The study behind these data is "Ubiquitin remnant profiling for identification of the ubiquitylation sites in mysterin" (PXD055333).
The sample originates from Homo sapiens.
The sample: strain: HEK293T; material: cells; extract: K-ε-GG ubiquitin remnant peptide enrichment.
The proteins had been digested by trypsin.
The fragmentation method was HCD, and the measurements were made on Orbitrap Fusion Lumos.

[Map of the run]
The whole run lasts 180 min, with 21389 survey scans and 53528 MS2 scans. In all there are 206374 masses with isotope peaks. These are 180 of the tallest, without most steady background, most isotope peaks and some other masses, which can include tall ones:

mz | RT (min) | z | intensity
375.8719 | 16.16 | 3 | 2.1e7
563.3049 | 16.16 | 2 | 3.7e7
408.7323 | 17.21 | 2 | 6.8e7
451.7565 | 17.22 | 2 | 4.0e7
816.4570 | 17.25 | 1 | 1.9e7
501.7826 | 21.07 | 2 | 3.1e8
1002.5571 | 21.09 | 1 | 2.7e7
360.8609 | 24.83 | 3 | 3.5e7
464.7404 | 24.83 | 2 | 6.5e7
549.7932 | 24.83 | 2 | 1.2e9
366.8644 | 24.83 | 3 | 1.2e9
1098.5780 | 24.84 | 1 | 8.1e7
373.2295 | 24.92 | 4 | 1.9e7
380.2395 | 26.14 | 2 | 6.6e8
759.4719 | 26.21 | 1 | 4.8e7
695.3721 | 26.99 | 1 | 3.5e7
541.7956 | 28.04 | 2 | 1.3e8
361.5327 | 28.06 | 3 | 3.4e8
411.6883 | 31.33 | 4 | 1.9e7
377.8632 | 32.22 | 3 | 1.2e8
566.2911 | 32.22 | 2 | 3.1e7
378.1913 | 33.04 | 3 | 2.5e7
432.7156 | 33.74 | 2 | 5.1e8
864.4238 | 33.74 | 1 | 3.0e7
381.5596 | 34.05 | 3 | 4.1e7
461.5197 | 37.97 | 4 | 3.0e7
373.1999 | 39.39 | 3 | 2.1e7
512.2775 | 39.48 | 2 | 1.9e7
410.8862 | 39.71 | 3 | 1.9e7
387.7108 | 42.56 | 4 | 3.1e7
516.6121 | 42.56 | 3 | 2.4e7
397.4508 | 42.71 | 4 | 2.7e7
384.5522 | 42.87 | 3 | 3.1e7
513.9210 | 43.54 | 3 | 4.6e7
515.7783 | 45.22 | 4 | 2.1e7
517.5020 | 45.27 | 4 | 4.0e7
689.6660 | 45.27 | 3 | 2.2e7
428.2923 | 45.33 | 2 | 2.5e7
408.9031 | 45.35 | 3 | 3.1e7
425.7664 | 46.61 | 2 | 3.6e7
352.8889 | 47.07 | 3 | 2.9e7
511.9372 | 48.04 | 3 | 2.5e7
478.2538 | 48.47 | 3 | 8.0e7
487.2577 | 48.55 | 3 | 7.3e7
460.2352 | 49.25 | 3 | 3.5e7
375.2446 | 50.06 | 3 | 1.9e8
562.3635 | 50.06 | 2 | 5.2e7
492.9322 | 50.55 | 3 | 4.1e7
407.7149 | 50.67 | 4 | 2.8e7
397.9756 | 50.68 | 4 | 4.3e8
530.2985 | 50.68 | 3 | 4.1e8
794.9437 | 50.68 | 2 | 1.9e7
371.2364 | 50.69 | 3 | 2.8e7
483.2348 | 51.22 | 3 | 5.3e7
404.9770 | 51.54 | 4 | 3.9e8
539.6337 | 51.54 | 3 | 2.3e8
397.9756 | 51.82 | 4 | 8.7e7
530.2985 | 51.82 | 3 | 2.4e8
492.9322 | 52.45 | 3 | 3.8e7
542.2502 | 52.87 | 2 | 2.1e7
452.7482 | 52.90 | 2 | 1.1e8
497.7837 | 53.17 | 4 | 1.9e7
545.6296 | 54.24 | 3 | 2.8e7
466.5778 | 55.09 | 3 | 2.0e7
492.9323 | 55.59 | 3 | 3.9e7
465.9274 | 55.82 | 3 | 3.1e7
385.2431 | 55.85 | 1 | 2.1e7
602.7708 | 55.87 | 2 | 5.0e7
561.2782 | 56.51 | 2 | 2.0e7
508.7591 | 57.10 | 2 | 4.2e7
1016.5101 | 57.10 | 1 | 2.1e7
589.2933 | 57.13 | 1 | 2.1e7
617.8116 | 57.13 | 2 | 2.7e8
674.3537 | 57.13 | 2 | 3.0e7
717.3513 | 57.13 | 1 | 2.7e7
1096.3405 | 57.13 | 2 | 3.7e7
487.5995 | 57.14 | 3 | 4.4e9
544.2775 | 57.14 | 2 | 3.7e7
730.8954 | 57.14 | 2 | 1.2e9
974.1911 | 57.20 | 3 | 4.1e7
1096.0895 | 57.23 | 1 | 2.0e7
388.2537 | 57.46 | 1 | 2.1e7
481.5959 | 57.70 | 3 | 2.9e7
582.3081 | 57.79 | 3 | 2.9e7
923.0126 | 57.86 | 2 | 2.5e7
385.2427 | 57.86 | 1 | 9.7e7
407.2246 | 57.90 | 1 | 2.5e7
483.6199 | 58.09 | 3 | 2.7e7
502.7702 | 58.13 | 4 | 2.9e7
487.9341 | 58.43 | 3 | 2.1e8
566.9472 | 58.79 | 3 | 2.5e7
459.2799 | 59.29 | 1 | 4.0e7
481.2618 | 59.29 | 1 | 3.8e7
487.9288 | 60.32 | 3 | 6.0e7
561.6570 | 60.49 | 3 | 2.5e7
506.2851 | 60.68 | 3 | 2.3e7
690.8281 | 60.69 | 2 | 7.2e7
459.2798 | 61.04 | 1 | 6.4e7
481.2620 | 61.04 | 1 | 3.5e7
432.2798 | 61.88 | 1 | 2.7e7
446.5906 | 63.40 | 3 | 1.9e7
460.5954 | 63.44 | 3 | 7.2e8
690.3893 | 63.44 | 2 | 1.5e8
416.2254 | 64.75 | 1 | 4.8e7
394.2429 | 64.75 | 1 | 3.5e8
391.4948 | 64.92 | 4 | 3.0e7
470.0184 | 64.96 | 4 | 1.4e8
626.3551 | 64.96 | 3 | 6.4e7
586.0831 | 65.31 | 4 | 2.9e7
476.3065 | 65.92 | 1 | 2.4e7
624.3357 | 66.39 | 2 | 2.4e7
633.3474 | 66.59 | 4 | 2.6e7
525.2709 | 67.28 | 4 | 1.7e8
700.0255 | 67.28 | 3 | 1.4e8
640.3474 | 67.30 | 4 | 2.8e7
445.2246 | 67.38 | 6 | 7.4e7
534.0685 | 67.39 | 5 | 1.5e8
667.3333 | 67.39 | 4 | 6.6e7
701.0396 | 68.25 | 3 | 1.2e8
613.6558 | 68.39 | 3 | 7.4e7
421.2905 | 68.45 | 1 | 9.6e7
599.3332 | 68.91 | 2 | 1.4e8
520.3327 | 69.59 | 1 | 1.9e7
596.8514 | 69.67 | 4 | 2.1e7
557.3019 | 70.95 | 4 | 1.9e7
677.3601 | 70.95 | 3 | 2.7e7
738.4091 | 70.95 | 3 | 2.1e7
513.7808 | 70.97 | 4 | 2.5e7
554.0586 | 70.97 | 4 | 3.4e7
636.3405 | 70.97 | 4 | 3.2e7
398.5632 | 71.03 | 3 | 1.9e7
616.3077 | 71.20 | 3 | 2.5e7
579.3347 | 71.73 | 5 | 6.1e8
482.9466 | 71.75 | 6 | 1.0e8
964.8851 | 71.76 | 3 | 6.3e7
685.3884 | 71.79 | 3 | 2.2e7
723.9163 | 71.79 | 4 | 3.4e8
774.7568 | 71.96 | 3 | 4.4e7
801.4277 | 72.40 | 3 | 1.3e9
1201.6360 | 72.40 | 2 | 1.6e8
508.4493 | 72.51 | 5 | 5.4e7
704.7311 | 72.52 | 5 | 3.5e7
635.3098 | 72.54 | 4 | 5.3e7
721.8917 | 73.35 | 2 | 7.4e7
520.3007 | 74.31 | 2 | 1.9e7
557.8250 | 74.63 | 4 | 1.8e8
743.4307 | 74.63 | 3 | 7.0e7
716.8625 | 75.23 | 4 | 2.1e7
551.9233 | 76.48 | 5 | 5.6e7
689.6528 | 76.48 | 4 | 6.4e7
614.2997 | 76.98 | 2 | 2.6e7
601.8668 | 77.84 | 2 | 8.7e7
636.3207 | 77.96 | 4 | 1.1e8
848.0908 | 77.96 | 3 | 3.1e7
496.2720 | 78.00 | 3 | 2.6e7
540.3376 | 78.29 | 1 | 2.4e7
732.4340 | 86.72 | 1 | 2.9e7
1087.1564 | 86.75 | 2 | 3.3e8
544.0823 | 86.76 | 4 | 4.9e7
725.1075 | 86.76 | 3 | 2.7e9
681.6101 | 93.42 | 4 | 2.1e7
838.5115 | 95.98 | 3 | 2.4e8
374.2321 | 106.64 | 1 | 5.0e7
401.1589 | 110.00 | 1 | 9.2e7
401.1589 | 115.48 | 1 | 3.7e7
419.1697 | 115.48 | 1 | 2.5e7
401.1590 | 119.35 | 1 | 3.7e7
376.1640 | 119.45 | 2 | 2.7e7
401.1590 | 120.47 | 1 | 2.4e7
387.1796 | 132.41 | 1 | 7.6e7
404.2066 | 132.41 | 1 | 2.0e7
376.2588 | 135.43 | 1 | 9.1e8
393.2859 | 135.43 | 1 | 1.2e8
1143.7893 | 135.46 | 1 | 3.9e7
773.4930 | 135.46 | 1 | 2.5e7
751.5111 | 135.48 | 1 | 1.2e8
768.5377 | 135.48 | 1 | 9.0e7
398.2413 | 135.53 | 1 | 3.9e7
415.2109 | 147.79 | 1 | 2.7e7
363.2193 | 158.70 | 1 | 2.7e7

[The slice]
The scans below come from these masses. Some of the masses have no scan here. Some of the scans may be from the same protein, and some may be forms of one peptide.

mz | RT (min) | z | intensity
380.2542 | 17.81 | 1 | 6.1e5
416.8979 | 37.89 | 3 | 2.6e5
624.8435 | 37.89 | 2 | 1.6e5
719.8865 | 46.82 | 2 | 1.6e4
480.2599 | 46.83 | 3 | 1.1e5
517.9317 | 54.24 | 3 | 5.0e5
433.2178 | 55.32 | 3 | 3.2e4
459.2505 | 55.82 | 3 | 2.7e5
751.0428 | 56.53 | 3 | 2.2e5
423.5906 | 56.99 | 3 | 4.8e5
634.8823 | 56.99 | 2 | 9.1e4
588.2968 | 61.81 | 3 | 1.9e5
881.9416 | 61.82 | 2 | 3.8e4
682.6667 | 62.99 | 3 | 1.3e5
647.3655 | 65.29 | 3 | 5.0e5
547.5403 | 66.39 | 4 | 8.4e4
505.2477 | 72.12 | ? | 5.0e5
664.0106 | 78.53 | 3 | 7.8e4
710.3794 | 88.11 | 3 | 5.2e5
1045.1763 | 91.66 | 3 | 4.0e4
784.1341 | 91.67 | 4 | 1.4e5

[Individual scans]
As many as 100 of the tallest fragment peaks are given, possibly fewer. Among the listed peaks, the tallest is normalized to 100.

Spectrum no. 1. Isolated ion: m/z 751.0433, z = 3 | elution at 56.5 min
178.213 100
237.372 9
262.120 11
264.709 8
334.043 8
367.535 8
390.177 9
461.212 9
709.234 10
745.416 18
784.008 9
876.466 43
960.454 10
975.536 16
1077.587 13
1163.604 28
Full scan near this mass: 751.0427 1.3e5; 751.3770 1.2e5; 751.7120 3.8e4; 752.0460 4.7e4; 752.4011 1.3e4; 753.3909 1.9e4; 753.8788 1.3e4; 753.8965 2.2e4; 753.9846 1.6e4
Assignments:
b_2: 262.12
b_3: 390.18
b_4: 461.21
y_5: 745.42
y_6: 876.47
b_9: 960.45
y_7: 975.54
y_9: 1163.60
Assignment: FNQAQSGNIQSTVMLDK(gg)QK
Conf.: fairly confident, 90%

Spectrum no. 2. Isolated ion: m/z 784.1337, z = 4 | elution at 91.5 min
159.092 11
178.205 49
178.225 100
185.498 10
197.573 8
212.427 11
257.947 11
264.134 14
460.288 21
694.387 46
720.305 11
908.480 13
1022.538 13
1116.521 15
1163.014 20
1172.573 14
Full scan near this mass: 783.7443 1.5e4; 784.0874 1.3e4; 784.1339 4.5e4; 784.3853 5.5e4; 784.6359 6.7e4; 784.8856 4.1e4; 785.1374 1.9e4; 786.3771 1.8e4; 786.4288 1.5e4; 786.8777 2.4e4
Assignments:
Imm-W: 159.09
a_2: 264.13
y_4: 460.29
y_6: 694.39
y_8: 908.48
y_9: 1022.54
y_19²⁺: 1172.57
Assignment: QYLAQWLEK(gg)QDWEHAANDVSFATIR
Conf.: tentative, 60%

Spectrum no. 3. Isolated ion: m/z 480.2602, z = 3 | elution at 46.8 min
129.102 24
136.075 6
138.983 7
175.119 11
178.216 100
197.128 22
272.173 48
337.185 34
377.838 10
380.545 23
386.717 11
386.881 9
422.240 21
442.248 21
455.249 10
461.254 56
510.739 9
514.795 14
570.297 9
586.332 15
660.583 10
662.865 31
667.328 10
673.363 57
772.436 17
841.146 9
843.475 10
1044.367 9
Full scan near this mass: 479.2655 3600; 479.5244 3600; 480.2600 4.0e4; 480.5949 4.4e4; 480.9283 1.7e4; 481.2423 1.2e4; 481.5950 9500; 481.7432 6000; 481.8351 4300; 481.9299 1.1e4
Assignments:
y_1: 175.12
a_2: 197.13
y_2: 272.17
y_6²⁺: 337.19
y_7²⁺: 386.72
y_8²⁺: 422.24
y_5: 586.33
y_6: 673.36
y_7: 772.44
y_8: 843.48
Assignment: (pyro)-QLEK(gg)AVSGKEPR
Conf.: confident, 99%

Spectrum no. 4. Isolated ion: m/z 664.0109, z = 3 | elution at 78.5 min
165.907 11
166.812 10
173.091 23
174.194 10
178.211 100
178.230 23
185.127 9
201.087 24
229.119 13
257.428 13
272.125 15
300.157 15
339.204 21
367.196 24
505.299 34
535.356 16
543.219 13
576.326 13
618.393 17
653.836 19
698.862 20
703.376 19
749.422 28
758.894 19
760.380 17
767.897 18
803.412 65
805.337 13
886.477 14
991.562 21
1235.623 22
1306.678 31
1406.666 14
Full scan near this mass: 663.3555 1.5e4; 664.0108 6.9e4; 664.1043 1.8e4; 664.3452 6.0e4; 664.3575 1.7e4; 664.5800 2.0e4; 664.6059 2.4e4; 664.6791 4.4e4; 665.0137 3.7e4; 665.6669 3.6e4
Assignments:
a_2: 173.09
int. AL: 185.13
b_2: 201.09
int. EV: 229.12
b_3: 272.13
int. AEV: 300.16
b_4-H2O: 367.20
y_5: 505.30
y_6: 618.39
y_11²⁺: 653.84
y_12²⁺: 703.38
y_7: 749.42
y_13-H2O²⁺: 758.89
y_13²⁺: 767.90
y_14²⁺: 803.41
y_16-H2O²⁺: 886.48
y_8: 991.56
y_10: 1235.62
y_11: 1306.68
Assignment: EAALAEVADEK(gg)MLSGLTK
Conf.: confident, 99%

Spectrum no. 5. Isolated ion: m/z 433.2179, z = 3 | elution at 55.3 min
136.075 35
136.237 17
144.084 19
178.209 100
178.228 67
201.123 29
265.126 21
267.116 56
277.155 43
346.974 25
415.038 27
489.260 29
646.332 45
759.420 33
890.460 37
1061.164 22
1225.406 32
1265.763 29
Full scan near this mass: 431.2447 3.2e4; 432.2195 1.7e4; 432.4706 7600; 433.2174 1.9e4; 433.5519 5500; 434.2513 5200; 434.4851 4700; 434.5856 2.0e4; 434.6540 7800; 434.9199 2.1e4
Assignments:
Imm-Y: 136.08
a_2: 267.12
y_4: 646.33
y_5: 759.42
y_6: 890.46
Assignment: MYLMLDNK(gg)R
Conf.: fairly confident, 90%

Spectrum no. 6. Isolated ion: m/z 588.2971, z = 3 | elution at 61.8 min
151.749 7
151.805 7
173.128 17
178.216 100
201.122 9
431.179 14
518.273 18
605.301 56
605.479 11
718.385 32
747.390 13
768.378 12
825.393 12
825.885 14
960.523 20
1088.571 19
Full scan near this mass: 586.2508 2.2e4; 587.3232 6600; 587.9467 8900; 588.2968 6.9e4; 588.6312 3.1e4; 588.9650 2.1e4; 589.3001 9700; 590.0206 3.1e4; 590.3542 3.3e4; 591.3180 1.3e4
Assignments:
a_2: 173.13
b_2: 201.12
b_4: 431.18
y_4: 518.27
y_5: 605.30
y_6: 718.39
y_13²⁺: 825.39
y_7: 960.52
y_8: 1088.57
Assignment: ISDDLMQK(gg)ISTQNR
Conf.: confident, 99%

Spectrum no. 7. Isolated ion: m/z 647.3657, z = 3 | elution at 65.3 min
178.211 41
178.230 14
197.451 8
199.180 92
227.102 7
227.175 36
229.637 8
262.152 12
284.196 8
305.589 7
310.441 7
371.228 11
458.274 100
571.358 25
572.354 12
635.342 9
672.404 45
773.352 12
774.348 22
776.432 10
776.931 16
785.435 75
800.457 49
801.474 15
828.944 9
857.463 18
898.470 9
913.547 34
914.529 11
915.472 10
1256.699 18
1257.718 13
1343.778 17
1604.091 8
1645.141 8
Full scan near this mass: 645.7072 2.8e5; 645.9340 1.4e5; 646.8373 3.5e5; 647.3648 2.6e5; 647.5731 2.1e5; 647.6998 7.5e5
Assignments:
a_2: 199.18
int. PE: 227.10
b_2: 227.18
y_4²⁺: 229.64
y_2: 262.15
b_3: 284.20
b_4: 371.23
y_4: 458.27
y_5: 571.36
y_6: 672.40
y_13-H2O²⁺: 776.43
y_13-NH3²⁺: 776.93
y_13²⁺: 785.44
y_7: 800.46
y_14²⁺: 828.94
y_15²⁺: 857.46
y_8: 913.55
y_11: 1343.78
Assignment: LLGSPESTK(gg)LQTLPVSR
Conf.: confident, 99%

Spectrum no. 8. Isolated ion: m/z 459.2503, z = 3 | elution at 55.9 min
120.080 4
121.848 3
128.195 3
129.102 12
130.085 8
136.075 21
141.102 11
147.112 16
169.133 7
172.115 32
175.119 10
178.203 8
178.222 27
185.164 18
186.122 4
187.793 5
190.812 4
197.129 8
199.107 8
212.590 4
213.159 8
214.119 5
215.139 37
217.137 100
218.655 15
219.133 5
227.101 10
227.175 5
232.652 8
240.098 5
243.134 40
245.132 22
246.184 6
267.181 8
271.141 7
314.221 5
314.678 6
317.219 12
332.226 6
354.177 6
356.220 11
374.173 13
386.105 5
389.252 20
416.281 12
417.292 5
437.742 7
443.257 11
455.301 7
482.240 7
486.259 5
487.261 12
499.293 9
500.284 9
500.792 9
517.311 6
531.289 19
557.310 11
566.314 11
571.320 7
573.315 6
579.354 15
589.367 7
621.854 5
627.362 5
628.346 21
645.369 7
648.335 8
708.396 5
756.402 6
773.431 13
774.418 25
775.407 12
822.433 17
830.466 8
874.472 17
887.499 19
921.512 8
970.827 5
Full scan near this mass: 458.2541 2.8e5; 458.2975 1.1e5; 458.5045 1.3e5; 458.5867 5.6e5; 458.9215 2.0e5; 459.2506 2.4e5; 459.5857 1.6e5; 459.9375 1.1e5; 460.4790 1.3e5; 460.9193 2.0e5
Assignments:
y_1: 175.12
a_2: 217.14
b_2: 245.13
y_6²⁺: 437.74
y_4: 531.29
y_9-H2O²⁺: 557.31
y_9²⁺: 566.31
y_5-NH3: 756.40
y_5: 773.43
y_6: 874.47
Assignment: MLSGLTK(gg)DLQR
Conf.: confident, 98%

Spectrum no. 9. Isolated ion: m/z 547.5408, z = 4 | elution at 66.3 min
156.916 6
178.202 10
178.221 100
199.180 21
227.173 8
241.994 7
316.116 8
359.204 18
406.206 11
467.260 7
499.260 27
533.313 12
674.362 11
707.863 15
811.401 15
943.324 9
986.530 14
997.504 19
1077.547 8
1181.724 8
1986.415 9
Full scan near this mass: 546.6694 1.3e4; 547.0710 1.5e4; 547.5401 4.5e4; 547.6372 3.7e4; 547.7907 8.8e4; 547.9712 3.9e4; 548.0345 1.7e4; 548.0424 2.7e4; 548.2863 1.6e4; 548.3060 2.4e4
Assignments:
y_3: 359.20
y_7²⁺: 406.21
y_9²⁺: 499.26
y_7: 811.40
y_16²⁺: 986.53
y_9: 997.50
b_9: 1077.55
Assignment: GTGYIK(gg)TELISVSEVHPSR
Conf.: fairly confident, 90%

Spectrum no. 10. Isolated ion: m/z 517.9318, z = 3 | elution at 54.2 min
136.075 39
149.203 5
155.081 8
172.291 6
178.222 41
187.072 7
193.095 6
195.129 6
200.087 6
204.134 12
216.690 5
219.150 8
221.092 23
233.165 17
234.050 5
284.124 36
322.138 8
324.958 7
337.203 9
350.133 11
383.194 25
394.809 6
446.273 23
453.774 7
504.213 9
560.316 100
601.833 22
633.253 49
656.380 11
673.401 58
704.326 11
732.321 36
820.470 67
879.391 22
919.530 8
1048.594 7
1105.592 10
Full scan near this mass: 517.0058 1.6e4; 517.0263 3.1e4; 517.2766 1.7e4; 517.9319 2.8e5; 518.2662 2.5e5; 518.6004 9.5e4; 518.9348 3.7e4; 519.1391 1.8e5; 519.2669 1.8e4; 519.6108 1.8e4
Assignments:
Imm-Y: 136.08
int. PG: 155.08
int. GE: 187.07
a_2: 193.10
y_2: 204.13
b_2: 221.09
int. GEP: 284.12
a_3: 322.14
y_5²⁺: 337.20
b_3: 350.13
int. PGEV: 383.19
y_3: 446.27
b_5: 504.21
y_4: 560.32
y_10²⁺: 601.83
b_6: 633.25
y_5-NH3: 656.38
y_5: 673.40
a_7: 704.33
b_7: 732.32
y_6: 820.47
b_8: 879.39
y_7: 919.53
y_8: 1048.59
y_9: 1105.59
Assignment: YGEPGEVFINK(gg)GK
Conf.: confident, 98%

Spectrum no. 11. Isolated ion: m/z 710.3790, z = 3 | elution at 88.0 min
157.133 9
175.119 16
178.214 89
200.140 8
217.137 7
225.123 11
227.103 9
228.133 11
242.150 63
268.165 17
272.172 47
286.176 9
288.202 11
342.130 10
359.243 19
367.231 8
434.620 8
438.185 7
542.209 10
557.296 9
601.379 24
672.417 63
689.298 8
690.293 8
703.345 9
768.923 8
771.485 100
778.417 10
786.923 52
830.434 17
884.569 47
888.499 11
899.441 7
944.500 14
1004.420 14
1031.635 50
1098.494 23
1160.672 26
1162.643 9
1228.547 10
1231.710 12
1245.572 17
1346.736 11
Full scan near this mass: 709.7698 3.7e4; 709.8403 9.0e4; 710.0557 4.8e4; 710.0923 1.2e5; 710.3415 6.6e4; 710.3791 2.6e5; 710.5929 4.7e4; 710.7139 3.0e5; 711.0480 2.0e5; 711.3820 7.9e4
Assignments:
y_1: 175.12
b_2-NH3: 225.12
int. PE: 227.10
b_2: 242.15
y_2: 288.20
int. PED: 342.13
y_3: 359.24
int. PEDAE: 542.21
b_5: 557.30
y_4: 601.38
y_5: 672.42
y_6: 771.49
y_13-NH3²⁺: 778.42
y_13²⁺: 786.92
y_14²⁺: 830.43
y_7: 884.57
y_16²⁺: 944.50
y_8: 1031.64
b_10: 1098.49
y_9: 1160.67
b_11-NH3: 1228.55
y_10: 1231.71
b_11: 1245.57
y_11: 1346.74
Assignment: LQLDSPEDAEFIVAK(gg)AIR
Conf.: confident, 99%

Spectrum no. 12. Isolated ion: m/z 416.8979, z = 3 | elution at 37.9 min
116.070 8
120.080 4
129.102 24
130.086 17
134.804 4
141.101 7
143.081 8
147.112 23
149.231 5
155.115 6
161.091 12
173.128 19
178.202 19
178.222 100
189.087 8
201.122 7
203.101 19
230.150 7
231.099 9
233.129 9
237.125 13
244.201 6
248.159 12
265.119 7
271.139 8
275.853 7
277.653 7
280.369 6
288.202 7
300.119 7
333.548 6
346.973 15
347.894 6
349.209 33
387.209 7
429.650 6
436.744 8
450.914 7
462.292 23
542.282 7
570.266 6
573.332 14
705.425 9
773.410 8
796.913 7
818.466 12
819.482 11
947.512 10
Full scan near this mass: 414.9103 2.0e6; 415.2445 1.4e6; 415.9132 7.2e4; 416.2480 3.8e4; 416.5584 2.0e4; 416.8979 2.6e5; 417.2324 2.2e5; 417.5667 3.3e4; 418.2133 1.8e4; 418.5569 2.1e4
Assignments:
y_2-NH3²⁺: 116.07
y_1-H2O: 129.10
y_1-NH3: 130.09
y_1: 147.11
a_2: 173.13
b_2: 201.12
y_2-H2O: 230.15
y_2: 248.16
y_3: 349.21
y_4: 462.29
y_6: 818.47
y_7: 947.51
Assignment: LSTENK(gg)ITTK
Conf.: confident, 99%

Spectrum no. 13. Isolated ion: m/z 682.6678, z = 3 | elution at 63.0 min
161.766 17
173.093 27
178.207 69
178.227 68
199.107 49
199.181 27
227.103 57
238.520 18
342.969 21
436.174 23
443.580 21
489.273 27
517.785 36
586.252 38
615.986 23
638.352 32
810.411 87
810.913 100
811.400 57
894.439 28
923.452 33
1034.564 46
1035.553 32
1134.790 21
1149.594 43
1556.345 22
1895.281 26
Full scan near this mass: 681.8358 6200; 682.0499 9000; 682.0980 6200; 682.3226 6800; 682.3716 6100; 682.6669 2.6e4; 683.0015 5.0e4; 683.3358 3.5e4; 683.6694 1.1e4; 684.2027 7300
Assignments:
a_2: 173.09
y_8²⁺: 489.27
y_9²⁺: 517.79
int. PMELD: 586.25
y_6: 638.35
y_14²⁺: 810.41
y_14²⁺ M+1: 810.91
y_16²⁺: 923.45
y_9: 1034.56
y_10: 1149.59
Assignment: EAPEPMELDGPK(gg)GTGYIK
Conf.: fairly confident, 85%

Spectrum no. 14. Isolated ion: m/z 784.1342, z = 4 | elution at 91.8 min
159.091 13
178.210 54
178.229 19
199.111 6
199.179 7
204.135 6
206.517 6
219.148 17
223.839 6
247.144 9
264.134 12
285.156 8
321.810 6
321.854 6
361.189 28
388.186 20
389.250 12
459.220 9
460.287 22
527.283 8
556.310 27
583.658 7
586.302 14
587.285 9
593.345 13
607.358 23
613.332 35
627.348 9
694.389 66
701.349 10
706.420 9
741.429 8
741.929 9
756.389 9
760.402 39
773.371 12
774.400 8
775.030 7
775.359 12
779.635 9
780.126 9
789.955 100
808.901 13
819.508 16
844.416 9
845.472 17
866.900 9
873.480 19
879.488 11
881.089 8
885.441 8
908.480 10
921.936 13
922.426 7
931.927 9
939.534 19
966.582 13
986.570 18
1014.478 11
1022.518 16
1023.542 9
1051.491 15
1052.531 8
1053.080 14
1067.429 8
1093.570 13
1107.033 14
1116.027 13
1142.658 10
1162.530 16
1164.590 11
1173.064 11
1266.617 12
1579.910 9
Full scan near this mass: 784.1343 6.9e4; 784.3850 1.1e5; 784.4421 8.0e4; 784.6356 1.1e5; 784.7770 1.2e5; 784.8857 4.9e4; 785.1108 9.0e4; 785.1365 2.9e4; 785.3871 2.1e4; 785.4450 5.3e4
Assignments:
Imm-W: 159.09
a_2: 264.13
b_3-NH3: 388.19
y_3: 389.25
b_4-NH3: 459.22
y_4: 460.29
b_5-H2O: 586.30
b_5-NH3: 587.29
y_5: 607.36
int. LEK(gg)Q: 613.33
y_6: 694.39
y_17³⁺: 701.35
b_6-NH3: 773.37
p-H2O⁴⁺: 779.64
y_14²⁺: 808.90
y_8: 908.48
y_16-NH3²⁺: 921.94
y_9: 1022.52
y_17²⁺: 1051.49
y_10: 1093.57
y_18-H2O²⁺: 1107.03
y_18²⁺: 1116.03
b_18-NH3²⁺: 1162.53
y_11: 1164.59
Assignment: QYLAQWLEK(gg)QDWEHAANDVSFATIR
Conf.: fairly confident, 90%

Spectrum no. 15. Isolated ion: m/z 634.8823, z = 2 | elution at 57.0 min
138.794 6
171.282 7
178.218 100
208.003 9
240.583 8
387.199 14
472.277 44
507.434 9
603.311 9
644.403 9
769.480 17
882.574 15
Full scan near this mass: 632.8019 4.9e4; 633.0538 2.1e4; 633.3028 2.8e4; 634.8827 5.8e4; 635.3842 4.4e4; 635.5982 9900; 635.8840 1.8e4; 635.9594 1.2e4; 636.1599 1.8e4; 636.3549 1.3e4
Assignments:
b_3: 387.20
y_4: 472.28
y_7: 769.48
y_8: 882.57
Assignment: SGK(gg)LLAIPVEK
Conf.: fairly confident, 90%

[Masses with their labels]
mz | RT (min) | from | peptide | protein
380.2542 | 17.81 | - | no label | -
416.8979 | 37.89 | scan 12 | LSTENK(gg)ITTK | NCAPH
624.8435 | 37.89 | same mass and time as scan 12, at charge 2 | LSTENK(gg)ITTK | NCAPH
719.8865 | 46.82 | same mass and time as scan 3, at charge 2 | (pyro)-QLEK(gg)AVSGKEPR | PSMD3
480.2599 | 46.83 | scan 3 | (pyro)-QLEK(gg)AVSGKEPR | PSMD3
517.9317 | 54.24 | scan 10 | YGEPGEVFINK(gg)GK | SFPQ
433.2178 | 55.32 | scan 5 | MYLMLDNK(gg)R | STAT1
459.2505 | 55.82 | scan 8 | MLSGLTK(gg)DLQR | NCAPH
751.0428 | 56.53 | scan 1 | FNQAQSGNIQSTVMLDK(gg)QK | STAT1
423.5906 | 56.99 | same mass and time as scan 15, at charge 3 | SGK(gg)LLAIPVEK | WDHD1
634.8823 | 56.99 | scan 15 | SGK(gg)LLAIPVEK | WDHD1
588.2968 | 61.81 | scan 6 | ISDDLMQK(gg)ISTQNR | PSMD3
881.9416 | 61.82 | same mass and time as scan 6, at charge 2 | ISDDLMQK(gg)ISTQNR | PSMD3
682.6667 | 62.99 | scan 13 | EAPEPMELDGPK(gg)GTGYIK | STAT1
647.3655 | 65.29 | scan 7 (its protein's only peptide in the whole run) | LLGSPESTK(gg)LQTLPVSR | RFT1 (rests on one peptide)
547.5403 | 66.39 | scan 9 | GTGYIK(gg)TELISVSEVHPSR | STAT1
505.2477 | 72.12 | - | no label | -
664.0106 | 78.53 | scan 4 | EAALAEVADEK(gg)MLSGLTK | NCAPH
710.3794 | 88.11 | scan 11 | LQLDSPEDAEFIVAK(gg)AIR | PSMD3
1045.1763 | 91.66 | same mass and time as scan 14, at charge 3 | QYLAQWLEK(gg)QDWEHAANDVSFATIR | STAT1
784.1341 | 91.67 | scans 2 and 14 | QYLAQWLEK(gg)QDWEHAANDVSFATIR | STAT1

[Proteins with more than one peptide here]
- Scans 1, 5, 9, 13 and 14: 5 peptides of Signal transducer and activator of transcription 1-alpha/beta (STAT1, P42224). These scans cover residues 32-56, 122-140, 202-210 and 686-716 of its 750 residues. Scan 2 may belong here too.
- Scans 3, 6 and 11: 3 peptides of 26S proteasome non-ATPase regulatory subunit 3 (PSMD3, O43242). These scans cover residues 81-92, 187-200 and 426-443 of its 534 residues.
- Scans 4, 8 and 12: 3 peptides of Condensin complex subunit 2 (NCAPH, Q15003). These scans cover residues 117-126 and 675-696 of its 741 residues.